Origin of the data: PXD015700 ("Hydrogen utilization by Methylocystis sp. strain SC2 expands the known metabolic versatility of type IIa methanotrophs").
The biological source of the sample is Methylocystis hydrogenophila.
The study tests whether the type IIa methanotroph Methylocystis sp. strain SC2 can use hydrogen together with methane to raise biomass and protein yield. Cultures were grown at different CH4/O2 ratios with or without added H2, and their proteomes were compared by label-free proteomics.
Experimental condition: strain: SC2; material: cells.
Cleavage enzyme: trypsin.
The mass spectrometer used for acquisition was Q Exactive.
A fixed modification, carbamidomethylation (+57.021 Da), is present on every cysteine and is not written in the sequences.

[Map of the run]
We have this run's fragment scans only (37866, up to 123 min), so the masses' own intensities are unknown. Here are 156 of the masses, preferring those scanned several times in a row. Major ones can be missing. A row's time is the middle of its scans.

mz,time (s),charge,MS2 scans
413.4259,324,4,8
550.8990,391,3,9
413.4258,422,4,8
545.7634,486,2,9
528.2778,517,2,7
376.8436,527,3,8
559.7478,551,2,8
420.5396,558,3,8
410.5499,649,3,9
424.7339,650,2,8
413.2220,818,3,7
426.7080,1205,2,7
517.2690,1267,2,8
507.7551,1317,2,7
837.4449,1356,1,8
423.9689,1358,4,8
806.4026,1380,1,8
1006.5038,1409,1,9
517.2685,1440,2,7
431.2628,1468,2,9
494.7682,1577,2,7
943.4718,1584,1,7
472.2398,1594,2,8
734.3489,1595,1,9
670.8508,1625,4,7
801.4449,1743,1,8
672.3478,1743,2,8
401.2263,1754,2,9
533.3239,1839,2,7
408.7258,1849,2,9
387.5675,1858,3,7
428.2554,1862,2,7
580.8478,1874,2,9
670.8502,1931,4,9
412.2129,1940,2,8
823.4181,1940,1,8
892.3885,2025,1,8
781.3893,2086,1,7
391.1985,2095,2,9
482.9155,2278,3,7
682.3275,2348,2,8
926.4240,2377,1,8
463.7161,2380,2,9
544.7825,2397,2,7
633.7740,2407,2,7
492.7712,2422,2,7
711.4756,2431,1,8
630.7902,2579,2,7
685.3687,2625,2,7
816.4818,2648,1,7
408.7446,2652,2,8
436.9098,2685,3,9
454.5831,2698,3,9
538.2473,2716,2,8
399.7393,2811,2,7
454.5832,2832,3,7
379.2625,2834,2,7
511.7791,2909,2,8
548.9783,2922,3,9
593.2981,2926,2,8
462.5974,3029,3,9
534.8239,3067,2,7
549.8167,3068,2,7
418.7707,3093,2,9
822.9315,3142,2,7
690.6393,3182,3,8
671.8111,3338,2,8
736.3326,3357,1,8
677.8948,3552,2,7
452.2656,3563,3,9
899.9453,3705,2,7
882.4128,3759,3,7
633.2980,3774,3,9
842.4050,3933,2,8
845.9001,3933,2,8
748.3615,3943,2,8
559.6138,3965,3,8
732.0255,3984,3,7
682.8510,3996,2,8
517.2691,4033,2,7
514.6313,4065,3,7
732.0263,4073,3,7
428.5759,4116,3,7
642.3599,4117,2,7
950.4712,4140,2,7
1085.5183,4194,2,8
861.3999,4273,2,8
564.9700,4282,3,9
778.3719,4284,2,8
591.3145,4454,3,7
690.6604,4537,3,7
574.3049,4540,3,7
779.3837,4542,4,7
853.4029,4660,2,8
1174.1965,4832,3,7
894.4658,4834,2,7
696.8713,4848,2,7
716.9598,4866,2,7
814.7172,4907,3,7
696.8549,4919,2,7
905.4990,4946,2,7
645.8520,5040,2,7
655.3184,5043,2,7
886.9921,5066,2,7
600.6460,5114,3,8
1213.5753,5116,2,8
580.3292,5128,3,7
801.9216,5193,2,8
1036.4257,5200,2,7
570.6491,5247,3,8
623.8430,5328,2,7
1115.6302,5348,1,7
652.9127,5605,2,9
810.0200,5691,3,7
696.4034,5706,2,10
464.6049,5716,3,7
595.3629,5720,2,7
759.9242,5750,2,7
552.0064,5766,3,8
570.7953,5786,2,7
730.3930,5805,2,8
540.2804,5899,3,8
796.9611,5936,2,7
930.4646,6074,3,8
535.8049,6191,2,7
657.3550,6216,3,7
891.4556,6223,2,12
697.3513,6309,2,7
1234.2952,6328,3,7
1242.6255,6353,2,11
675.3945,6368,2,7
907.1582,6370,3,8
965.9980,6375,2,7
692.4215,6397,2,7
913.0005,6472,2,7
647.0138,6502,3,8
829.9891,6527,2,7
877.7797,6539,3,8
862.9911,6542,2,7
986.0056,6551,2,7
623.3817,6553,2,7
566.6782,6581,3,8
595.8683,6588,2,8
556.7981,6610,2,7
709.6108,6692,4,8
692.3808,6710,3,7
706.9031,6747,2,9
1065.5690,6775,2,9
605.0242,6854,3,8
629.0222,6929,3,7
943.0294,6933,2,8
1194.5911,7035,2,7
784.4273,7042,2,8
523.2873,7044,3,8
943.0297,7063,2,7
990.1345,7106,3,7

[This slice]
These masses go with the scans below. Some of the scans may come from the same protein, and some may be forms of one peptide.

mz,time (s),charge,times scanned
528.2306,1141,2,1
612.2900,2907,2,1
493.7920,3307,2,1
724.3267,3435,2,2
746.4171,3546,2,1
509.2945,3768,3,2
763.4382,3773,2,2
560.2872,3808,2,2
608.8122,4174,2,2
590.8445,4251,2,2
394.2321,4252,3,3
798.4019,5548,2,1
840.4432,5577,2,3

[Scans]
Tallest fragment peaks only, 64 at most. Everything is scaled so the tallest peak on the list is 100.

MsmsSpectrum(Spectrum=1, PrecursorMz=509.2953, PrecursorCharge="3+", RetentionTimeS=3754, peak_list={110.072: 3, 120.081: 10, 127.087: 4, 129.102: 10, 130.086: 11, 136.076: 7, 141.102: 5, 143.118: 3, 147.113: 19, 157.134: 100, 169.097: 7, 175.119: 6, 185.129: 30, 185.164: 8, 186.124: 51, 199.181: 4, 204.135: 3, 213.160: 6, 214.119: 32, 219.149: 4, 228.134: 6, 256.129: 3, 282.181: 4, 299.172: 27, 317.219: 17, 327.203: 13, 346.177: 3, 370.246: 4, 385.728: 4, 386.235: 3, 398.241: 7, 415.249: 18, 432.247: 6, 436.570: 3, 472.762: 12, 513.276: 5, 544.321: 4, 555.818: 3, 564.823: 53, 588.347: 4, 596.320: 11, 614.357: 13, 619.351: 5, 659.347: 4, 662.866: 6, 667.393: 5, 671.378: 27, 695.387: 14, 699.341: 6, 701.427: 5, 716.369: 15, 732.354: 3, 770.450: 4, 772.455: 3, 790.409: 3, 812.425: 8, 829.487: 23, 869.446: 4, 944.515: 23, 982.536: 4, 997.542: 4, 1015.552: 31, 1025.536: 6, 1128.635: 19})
Assigned peaks: 157.13 = a2 | 564.82 = y11²⁺ | 186.12 = internal NV-CO | 214.12 = internal NV | 1015.55 = y10 | 185.13 = b2 | 299.17 = b3 | 671.38 = y13²⁺ | 944.52 = y9 | 829.49 = y8 | 1128.64 = y11 | 147.11 = y1 | 415.25 = y8²⁺ | 317.22 = y3 | 614.36 = y12²⁺ | 327.20 = internal INV | 472.76 = y9²⁺ | 130.09 = y1-NH3 | 129.10 = y1-H2O | 185.16 = internal VL-CO | 398.24 = b4 | 228.13 = internal IN | 662.87 = y13-NH3²⁺ | 213.16 = internal VL | 432.25 = y4 | 701.43 = y6 | 588.35 = y5 | 997.54 = y10-H2O | 370.25 = a4 | 555.82 = y11-H2O²⁺
ID: AINVLADGAIRDGIK (prob. 0.99)
Protein: Glutaredoxin (grxD, A0ABX6EJC5, Methylocystis rosea)

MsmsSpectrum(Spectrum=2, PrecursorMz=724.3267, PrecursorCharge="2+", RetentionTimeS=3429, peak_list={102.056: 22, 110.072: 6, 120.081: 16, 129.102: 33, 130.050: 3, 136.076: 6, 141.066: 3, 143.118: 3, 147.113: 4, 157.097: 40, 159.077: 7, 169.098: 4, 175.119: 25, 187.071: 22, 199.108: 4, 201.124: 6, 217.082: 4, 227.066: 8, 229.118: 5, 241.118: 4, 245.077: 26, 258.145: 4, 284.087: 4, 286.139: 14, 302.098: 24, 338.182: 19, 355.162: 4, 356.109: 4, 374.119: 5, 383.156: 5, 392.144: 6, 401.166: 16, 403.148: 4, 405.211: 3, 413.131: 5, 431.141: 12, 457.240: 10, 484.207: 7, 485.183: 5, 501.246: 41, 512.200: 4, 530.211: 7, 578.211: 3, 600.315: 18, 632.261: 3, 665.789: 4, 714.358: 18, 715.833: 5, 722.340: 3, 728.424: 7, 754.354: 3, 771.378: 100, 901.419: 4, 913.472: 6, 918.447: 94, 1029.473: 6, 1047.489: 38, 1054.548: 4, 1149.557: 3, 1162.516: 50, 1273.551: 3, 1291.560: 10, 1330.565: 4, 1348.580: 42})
Assigned peaks: 771.38 = y6 | 918.45 = y7 | 1162.52 = y9 | 1348.58 = y11 | 501.25 = y3 | 157.10 = b2 | 1047.49 = y8 | 129.10 = a2 | 245.08 = internal ED | 175.12 = y1 | 302.10 = internal GED | 102.06 = imm E | 187.07 = internal GE | 338.18 = y2 | 600.32 = y4 | 714.36 = y5 | 401.17 = b4 | 120.08 = imm F | 286.14 = b3 | 431.14 = internal GEDE | 1291.56 = y10 | 227.07 = internal ED-H2O | 159.08 = internal GE-CO | 530.21 = b5 | 1029.47 = y8-H2O | 392.14 = internal DEF | 136.08 = imm Y | 374.12 = internal EDE | 383.16 = b4-H2O | 512.20 = b5-H2O | 284.09 = internal GED-H2O | 217.08 = internal ED-CO | 258.15 = a3 | 665.79 = y11-H2O²⁺ | 901.42 = y7-NH3 | 356.11 = internal EDE-H2O | 1330.57 = y11-H2O | 754.35 = y6-NH3
ID: VGEDEFGNVYYR (prob. 0.99)
Protein: NADH:ubiquinone oxidoreductase subunit NDUFA12 (EHO51_04250, A0A3G8M233, Methylocystis rosea)

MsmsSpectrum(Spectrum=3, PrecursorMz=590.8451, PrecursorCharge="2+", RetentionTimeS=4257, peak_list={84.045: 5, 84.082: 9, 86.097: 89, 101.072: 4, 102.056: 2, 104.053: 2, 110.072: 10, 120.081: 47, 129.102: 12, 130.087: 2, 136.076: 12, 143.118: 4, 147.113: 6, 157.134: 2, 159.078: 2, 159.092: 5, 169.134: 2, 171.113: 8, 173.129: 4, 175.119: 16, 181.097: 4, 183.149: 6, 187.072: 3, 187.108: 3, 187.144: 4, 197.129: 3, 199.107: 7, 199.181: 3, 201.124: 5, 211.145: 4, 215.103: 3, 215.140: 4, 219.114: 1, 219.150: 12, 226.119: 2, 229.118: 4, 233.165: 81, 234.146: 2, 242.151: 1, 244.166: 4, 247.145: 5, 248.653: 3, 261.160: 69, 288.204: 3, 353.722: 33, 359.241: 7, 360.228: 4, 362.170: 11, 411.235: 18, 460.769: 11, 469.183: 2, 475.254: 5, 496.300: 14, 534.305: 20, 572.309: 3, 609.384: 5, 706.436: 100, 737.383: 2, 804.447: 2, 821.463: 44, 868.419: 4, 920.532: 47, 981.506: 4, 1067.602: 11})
Assigned peaks: 706.44 = y6 | 86.10 = imm L/I | 233.17 = a2 | 261.16 = b2 | 120.08 = imm F | 920.53 = y8 | 821.46 = y7 | 353.72 = y6²⁺ | 534.31 = y9²⁺ | 411.24 = y7²⁺ | 175.12 = y1 | 496.30 = y4 | 219.15 = internal FV-CO | 460.77 = y8²⁺ | 362.17 = internal FVD | 1067.60 = y9 | 110.07 = imm H | 359.24 = y3 | 183.15 = internal PI-CO | 475.25 = b4 | 609.38 = y5 | 247.15 = internal FV | 211.15 = internal PI | 360.23 = b3 | 215.10 = internal VD | 288.20 = y2 | 572.31 = b5 | 187.11 = internal VD-CO | 804.45 = b7-H2O
ID: IFVDPIHALR (prob. 0.99)
Protein: MoxR family ATPase (F7D13_08095, A0ABX6EGT6, Methylocystis rosea)

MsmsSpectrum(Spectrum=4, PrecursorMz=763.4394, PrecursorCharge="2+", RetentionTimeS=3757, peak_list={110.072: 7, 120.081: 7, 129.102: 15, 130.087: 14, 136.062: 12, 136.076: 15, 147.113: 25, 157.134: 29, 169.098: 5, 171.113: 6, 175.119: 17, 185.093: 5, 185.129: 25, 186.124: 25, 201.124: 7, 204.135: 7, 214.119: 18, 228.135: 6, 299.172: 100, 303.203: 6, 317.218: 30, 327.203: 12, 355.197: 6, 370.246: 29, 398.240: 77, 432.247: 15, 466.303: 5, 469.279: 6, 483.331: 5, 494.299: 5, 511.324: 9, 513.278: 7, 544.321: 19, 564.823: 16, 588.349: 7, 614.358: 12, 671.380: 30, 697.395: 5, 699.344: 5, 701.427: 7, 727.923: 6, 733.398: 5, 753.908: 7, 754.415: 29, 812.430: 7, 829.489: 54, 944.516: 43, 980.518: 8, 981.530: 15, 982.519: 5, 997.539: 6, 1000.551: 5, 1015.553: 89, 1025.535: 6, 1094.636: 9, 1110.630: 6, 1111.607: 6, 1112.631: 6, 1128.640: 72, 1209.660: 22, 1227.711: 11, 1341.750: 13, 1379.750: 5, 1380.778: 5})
Same neutral mass as scan 1, in a different charge state and at about the same time. Shared peaks include scan 1's y6, y8, y9, y10, y11, y11²⁺, y12²⁺ and y13²⁺.
Assigned peaks: 299.17 = b3 | 1015.55 = y10 | 398.24 = b4 | 1128.64 = y11 | 829.49 = y8 | 944.52 = y9 | 671.38 = y13²⁺ | 317.22 = y3 | 370.25 = a4 | 754.42 = b8 | 157.13 = a2 | 147.11 = y1 | 185.13 = b2 | 186.12 = internal NV-CO | 1209.66 = b12 | 214.12 = internal NV | 564.82 = y11²⁺ | 432.25 = y4 | 129.10 = y1-H2O | 130.09 = y1-NH3 | 1341.75 = y13 | 327.20 = internal INV | 614.36 = y12²⁺ | 1227.71 = y12 | 511.32 = b5 | 1094.64 = b11 | 588.35 = y5 | 701.43 = y6 | 997.54 = y10-H2O | 228.14 = internal IN | 727.92 = y14²⁺ | 1110.63 = y11-H2O | 1111.61 = y11-NH3 | 171.11 = internal GI | 494.30 = b5-NH3 | 483.33 = a5 | 697.40 = b7
ID: AINVLADGAIRDGIK (prob. 0.98)
Protein: Glutaredoxin (grxD, A0ABX6EJC5, Methylocystis rosea)

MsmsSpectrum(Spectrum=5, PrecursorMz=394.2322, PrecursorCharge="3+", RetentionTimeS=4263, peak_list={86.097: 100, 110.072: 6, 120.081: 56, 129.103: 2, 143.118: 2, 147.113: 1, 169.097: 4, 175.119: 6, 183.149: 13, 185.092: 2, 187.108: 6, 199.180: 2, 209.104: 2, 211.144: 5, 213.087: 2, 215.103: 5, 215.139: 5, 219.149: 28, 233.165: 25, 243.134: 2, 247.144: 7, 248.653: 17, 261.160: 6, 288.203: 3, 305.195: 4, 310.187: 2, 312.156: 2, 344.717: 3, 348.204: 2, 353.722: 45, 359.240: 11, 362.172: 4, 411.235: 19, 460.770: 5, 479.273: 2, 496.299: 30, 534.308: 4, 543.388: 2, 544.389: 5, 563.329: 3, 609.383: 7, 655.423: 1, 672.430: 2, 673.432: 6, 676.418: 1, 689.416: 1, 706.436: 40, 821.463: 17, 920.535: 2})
The same neutral mass as scan 3, at another charge and at about the same time. Shared peaks include scan 3's y5, y6, y6²⁺, y7, y7²⁺, y8, y8²⁺ and y9²⁺.
Assigned peaks: 86.10 = imm L/I | 120.08 = imm F | 353.72 = y6²⁺ | 706.44 = y6 | 496.30 = y4 | 219.15 = internal FV-CO | 233.17 = a2 | 411.24 = y7²⁺ | 248.65 = y4²⁺ | 821.46 = y7 | 183.15 = internal PI-CO | 359.24 = y3 | 609.38 = y5 | 247.14 = internal FV | 175.12 = y1 | 261.16 = b2 | 110.07 = imm H | 187.11 = internal VD-CO | 460.77 = y8²⁺ | 215.10 = internal VD | 211.14 = internal PI | 362.17 = internal FVD | 305.20 = y5²⁺ | 534.31 = y9²⁺ | 288.20 = y2 | 185.09 = internal DP-CO | 348.20 = internal PIH | 209.10 = internal HA | 479.27 = y4-NH3 | 213.09 = internal DP | 312.16 = internal VDP | 920.54 = y8
ID: IFVDPIHALR (prob. 0.99)
Protein: MoxR family ATPase (F7D13_08095, A0ABX6EGT6, Methylocystis rosea)

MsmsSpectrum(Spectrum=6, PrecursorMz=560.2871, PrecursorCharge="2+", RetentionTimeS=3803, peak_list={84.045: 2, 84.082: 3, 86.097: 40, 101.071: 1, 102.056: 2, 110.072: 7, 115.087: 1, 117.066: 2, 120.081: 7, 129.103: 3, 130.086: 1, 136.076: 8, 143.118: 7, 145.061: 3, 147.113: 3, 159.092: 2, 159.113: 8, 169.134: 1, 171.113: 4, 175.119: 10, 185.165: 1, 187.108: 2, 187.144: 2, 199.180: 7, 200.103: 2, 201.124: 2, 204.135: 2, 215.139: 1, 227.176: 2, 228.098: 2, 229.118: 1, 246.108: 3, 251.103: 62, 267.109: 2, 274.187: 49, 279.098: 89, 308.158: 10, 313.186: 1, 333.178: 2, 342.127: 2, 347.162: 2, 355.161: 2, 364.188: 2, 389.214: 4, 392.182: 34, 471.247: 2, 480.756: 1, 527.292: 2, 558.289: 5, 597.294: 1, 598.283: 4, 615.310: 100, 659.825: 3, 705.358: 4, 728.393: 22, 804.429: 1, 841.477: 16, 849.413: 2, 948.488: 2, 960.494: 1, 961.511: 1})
Assigned peaks: 615.31 = y5 | 279.10 = b2 | 251.10 = a2 | 274.19 = y2 | 86.10 = imm L/I | 392.18 = b3 | 728.39 = y6 | 841.48 = y7 | 308.16 = y5²⁺ | 175.12 = y1 | 136.08 = imm Y | 199.18 = internal LI-CO | 389.21 = y3 | 598.28 = y5-NH3 | 342.13 = internal PED | 364.19 = a3 | 227.18 = internal LI | 102.06 = imm E | 84.05 = imm E-H2O | 597.29 = y5-H2O
ID: DYLIPEDVR (prob. 0.99)
Protein: MoxR family ATPase (F7D13_08095, A0ABX6EGT6, Methylocystis rosea)

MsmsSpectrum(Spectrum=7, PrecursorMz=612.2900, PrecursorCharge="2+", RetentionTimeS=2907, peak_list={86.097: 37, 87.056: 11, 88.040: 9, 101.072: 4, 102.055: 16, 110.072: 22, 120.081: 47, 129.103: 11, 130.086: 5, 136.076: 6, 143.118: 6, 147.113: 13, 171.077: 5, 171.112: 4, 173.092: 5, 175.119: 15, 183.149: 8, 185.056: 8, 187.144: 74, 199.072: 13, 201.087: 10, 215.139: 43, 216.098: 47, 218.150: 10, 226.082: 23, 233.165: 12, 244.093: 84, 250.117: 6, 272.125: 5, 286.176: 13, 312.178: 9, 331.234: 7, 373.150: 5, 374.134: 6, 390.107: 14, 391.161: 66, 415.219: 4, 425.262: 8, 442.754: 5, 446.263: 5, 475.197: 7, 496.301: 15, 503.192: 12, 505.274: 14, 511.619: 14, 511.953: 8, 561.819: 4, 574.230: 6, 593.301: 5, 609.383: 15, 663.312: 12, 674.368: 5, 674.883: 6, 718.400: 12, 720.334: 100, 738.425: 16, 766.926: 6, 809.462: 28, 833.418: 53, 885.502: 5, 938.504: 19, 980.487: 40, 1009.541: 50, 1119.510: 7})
Assigned peaks: 720.33 = y7 | 244.09 = b2 | 391.16 = b3 | 833.42 = y8 | 216.10 = a2 | 120.08 = imm F | 980.49 = y9 | 86.10 = imm L/I | 226.08 = b2-H2O | 102.06 = imm E | 390.11 = internal GGCD | 147.11 = y1 | 663.31 = y6 | 129.10 = y1-H2O | 87.06 = a1 | 218.15 = y2 | 88.04 = imm D | 331.23 = y3 | 374.13 = b3-NH3 | 143.12 = internal IG-CO | 373.15 = b3-H2O | 130.09 = y1-NH3 | 446.26 = y4 | 171.11 = internal IG
ID: NEFIGGCDIAK (prob. 0.99)
Protein: Glutaredoxin (grxD, A0ABX6EJC5, Methylocystis rosea)

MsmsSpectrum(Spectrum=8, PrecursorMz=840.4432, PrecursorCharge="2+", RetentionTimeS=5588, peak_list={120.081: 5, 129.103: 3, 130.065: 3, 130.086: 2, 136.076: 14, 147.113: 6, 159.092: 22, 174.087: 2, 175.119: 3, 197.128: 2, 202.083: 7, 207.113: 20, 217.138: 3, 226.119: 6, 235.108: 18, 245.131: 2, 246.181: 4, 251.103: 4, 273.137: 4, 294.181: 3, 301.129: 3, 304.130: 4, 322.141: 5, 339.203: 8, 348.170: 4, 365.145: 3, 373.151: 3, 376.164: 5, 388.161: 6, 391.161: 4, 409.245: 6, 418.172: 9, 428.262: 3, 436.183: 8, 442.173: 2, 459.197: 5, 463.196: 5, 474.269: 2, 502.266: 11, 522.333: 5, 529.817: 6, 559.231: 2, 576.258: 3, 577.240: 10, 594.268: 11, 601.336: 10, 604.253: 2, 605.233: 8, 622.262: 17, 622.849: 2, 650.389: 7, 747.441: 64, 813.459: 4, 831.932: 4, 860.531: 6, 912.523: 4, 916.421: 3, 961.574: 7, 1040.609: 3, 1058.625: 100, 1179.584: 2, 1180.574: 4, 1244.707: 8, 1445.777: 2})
Assigned peaks: 1058.63 = y9 | 747.44 = y6 | 159.09 = imm W | 207.11 = a2 | 235.11 = b2 | 622.26 = b5 | 136.08 = imm Y | 594.27 = a5 | 502.27 = internal PQLY | 601.34 = internal PQLYV | 418.17 = b4-H2O | 605.23 = b5-NH3 | 339.20 = internal IPQ | 436.18 = b4 | 1244.71 = y10 | 961.57 = y8 | 650.39 = y5 | 202.08 = internal SN | 147.11 = y1 | 409.25 = y3 | 388.16 = internal SNW | 860.53 = y7 | 226.12 = internal PQ | 529.82 = y9²⁺ | 322.14 = b3 | 522.33 = y4 | 831.93 = precursor-NH3²⁺ | 246.18 = y2 | 273.14 = internal NW-CO | 251.10 = internal YS | 304.13 = b3-H2O | 129.10 = y1-H2O | 1040.61 = y9-H2O | 301.13 = internal NW | 916.42 = b8-NH3 | 365.15 = internal YSN | 604.25 = b5-H2O | 130.09 = y1-NH3 | 1445.78 = y12 | 174.09 = internal SN-CO
ID: AYSNWPTIPQLYVK (prob. 0.99)
Protein: Glutaredoxin (grxD, A0ABX6EJC5, Methylocystis rosea)

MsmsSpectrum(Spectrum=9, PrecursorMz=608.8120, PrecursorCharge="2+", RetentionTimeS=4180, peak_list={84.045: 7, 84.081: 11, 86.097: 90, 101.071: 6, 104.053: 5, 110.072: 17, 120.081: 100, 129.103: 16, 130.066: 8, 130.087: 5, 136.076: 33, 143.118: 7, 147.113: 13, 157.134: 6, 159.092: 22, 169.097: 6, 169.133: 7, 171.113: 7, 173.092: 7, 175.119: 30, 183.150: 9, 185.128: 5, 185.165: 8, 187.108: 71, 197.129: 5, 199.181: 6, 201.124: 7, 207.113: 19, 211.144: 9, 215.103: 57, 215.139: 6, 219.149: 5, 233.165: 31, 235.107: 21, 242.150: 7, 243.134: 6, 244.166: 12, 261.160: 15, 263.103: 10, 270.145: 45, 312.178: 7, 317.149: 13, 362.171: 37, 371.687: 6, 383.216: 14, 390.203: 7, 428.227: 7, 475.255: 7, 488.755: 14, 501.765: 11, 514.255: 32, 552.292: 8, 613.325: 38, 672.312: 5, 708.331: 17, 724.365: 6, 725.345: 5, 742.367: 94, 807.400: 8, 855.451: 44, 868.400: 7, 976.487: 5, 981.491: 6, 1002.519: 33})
Assigned peaks: 120.08 = imm F | 742.37 = y6 | 86.10 = imm L/I | 187.11 = a2 | 215.10 = b2 | 855.45 = y7 | 613.33 = y5 | 362.17 = b3 | 1002.52 = y8 | 514.26 = y4 | 233.17 = internal FI-CO | 175.12 = y1 | 110.07 = imm H | 261.16 = internal FI | 383.22 = y3 | 501.77 = y8²⁺ | 428.23 = y7²⁺ | 84.05 = imm E-H2O | 312.18 = y2 | 390.20 = internal FIE | 475.26 = b4 | 371.69 = y6²⁺ | 215.14 = internal IE-CO | 243.13 = internal IE | 104.05 = imm M | 725.35 = y6-NH3
ID: DVFIEVMAHR (prob. 0.99)
Protein: MoxR family ATPase (F7D13_08095, A0ABX6EGT6, Methylocystis rosea)

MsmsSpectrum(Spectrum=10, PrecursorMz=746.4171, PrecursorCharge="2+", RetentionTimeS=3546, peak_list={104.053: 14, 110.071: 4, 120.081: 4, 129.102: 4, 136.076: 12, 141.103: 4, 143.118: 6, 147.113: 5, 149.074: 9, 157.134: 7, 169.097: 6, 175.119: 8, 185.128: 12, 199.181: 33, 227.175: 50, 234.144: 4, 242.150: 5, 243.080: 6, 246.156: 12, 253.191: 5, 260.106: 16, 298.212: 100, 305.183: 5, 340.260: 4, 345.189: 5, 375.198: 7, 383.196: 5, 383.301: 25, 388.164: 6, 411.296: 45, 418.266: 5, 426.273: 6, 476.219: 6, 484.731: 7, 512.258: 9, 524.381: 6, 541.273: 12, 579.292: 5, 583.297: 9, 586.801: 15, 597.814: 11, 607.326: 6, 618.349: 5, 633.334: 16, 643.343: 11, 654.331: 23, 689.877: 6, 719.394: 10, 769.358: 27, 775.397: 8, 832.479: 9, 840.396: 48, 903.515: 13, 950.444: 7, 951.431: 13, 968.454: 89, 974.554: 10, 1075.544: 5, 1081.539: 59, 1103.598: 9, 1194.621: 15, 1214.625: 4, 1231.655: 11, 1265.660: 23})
Assigned peaks: 298.21 = b3 | 968.45 = y9 | 1081.54 = y10 | 227.18 = b2 | 840.40 = y8 | 411.30 = b4 | 199.18 = a2 | 769.36 = y7 | 383.30 = a4 | 1265.66 = y12 | 654.33 = y6 | 633.33 = y12²⁺ | 1194.62 = y11 | 951.43 = y9-NH3 | 246.16 = y2 | 541.27 = y10²⁺ | 185.13 = internal LA | 597.81 = y11²⁺ | 512.26 = y4 | 583.30 = y5 | 175.12 = y1 | 950.44 = y9-H2O | 484.73 = y9²⁺ | 375.20 = y3 | 157.13 = internal LA-CO | 524.38 = b5 | 426.27 = internal ALIQ | 476.22 = y9-NH3²⁺ | 689.88 = y13²⁺ | 242.15 = internal IQ | 110.07 = imm H
ID: ILALIQADAAHEAR (prob. 0.99)
Protein: DUF1772 domain-containing protein (F7D13_04255, A0ABX6EES6, Methylocystis rosea)
Apparently also in the isolation window: MQQEAALTAELASK (2+), giving 147.11 = y1 | 234.14 = y2 | 260.11 = b2 | 305.18 = y3 | 388.16 = b3 | 418.27 = y4 | 618.35 = y6 | 719.39 = y7 | 832.48 = y8 | 903.52 = y9 | 974.55 = y10 | 1103.60 = y11 | 1231.66 = y12

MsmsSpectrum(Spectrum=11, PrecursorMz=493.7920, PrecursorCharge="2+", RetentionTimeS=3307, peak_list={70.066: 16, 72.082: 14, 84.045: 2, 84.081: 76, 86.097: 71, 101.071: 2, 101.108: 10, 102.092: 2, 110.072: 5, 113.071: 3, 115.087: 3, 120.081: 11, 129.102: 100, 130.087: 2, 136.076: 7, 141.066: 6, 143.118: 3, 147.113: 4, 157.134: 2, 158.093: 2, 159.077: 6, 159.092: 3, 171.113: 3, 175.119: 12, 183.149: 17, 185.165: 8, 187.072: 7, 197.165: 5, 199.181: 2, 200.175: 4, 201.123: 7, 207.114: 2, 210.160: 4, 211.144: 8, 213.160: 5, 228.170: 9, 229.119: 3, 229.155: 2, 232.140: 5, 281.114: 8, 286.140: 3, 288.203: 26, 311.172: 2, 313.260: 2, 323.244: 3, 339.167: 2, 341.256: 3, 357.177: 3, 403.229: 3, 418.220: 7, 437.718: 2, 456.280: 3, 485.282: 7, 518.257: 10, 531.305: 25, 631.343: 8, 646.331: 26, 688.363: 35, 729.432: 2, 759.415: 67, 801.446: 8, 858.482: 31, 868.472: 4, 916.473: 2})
Assigned peaks: 84.08 = imm K-NH3 | 86.10 = imm L/I | 759.42 = y6 | 858.48 = y7 | 646.33 = y5 | 531.31 = y4 | 72.08 = imm V | 175.12 = y1 | 101.11 = a1 | 228.17 = b2 | 185.17 = internal VI-CO | 211.14 = b2-NH3 | 201.12 = internal ID-CO | 485.28 = precursor-NH3²⁺ | 418.22 = y3 | 213.16 = internal VI | 232.14 = y2 | 200.18 = a2 | 210.16 = b2-H2O | 229.12 = internal ID | 159.09 = imm W | 323.24 = b3-H2O | 341.26 = b3 | 456.28 = b4 | 313.26 = a3 | 158.09 = y1-NH3
ID: KVIDLWGR (prob. 0.99)
Protein: DUF1772 domain-containing protein (F7D13_04255, A0ABX6EES6, Methylocystis rosea)

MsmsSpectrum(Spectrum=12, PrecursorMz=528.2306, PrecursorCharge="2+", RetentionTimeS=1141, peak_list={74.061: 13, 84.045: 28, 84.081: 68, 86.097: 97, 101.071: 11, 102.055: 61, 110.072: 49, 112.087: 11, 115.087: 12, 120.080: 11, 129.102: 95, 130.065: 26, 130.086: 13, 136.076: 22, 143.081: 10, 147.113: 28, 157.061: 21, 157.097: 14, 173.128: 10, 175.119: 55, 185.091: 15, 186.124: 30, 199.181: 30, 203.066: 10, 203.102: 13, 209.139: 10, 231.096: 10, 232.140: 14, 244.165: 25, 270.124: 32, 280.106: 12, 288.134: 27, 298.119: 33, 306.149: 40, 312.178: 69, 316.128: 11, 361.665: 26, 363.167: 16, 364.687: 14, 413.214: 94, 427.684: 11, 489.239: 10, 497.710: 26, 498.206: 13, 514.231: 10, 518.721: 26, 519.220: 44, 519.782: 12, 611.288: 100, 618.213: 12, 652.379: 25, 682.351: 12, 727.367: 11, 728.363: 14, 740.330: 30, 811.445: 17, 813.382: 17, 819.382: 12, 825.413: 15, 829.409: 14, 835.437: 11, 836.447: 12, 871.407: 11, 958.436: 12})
Assigned peaks: 611.29 = y5 | 312.18 = y2 | 102.06 = a1 | 175.12 = y1 | 110.07 = imm H | 519.22 = precursor-H2O²⁺ | 306.15 = y5²⁺ | 298.12 = b2-H2O | 740.33 = y6 | 84.05 = imm E-H2O | 288.13 = a2 | 361.67 = y6-H2O²⁺ | 316.13 = b2 | 112.09 = imm R-NH3 | 514.23 = y4
ID: EWEPSDHR (prob. 0.98)
Protein: DUF1772 domain-containing protein (F7D13_04255, A0ABX6EES6, Methylocystis rosea)

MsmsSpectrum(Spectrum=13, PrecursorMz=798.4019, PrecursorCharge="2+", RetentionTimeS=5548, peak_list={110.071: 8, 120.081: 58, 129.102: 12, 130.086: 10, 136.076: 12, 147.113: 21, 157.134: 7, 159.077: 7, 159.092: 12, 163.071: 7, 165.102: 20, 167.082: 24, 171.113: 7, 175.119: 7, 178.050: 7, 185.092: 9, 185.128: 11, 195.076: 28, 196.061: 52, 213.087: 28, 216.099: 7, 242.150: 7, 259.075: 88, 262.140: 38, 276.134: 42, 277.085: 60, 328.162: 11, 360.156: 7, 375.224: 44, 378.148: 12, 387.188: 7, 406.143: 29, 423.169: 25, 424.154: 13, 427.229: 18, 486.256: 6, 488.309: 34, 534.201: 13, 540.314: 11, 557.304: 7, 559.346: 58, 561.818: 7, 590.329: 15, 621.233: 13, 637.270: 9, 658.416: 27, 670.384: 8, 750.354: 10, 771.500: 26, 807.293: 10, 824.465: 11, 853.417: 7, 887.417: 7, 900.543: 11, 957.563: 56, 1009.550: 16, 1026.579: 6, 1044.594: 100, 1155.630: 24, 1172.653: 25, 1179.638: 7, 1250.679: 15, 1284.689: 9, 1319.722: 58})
Assigned peaks: 1044.59 = y10 | 259.08 = b2-H2O | 277.09 = b2 | 1319.72 = y12 | 120.08 = imm F | 559.35 = y5 | 957.56 = y9 | 375.22 = y3 | 276.13 = internal FQ | 262.14 = y2 | 488.31 = y4 | 406.14 = b3-H2O | 213.09 = b2-CH4SO | 658.42 = y6 | 771.50 = y7 | 1172.65 = y11 | 423.17 = internal M(ox)FQ | 1155.63 = y11-NH3 | 147.11 = y1 | 534.20 = b4-H2O | 621.23 = b5-H2O | 424.15 = b3 | 129.10 = y1-H2O | 900.54 = y8 | 185.13 = internal AL | 130.09 = y1-NH3 | 807.29 = b7-H2O | 387.19 = internal SGEL | 360.16 = b3-CH4SO | 216.10 = internal QS | 157.13 = internal AL-CO | 171.11 = internal VA | 1026.58 = y10-H2O
ID: EM(ox)FQSGELVALLDK (prob. 0.99)
Protein: Glutaredoxin (grxD, A0ABX6EJC5, Methylocystis rosea)

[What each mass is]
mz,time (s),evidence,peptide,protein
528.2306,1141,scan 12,EWEPSDHR,DUF1772 domain-containing protein (A0ABX6EES6)
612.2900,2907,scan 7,NEFIGGCDIAK,grxD
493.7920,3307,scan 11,KVIDLWGR,DUF1772 domain-containing protein (A0ABX6EES6)
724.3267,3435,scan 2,VGEDEFGNVYYR,NADH:ubiquinone oxidoreductase subunit NDUFA12 (A0A3G8M233)
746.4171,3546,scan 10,ILALIQADAAHEAR,DUF1772 domain-containing protein (A0ABX6EES6)
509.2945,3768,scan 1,AINVLADGAIRDGIK,grxD
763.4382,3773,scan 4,AINVLADGAIRDGIK,grxD
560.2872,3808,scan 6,DYLIPEDVR,MoxR family ATPase (A0ABX6EGT6)
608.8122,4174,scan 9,DVFIEVMAHR,MoxR family ATPase (A0ABX6EGT6)
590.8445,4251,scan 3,IFVDPIHALR,MoxR family ATPase (A0ABX6EGT6)
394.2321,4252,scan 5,IFVDPIHALR,MoxR family ATPase (A0ABX6EGT6)
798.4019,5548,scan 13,EM(ox)FQSGELVALLDK,grxD
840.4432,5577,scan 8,AYSNWPTIPQLYVK,grxD

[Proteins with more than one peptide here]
- Scans 1, 4, 7, 8 and 13: 4 peptides of Glutaredoxin (grxD, A0ABX6EJC5, Methylocystis rosea). These scans cover residues 50-103 of its 114 residues.
- Scans 3, 5, 6 and 9: 3 peptides of MoxR family ATPase (F7D13_08095, A0ABX6EGT6, Methylocystis rosea). These scans cover residues 296-324 of its 343 residues.
- Scans 10, 11 and 12: 3 peptides of DUF1772 domain-containing protein (F7D13_04255, A0ABX6EES6, Methylocystis rosea). These scans cover residues 40-47 and 100-121 of its 142 residues.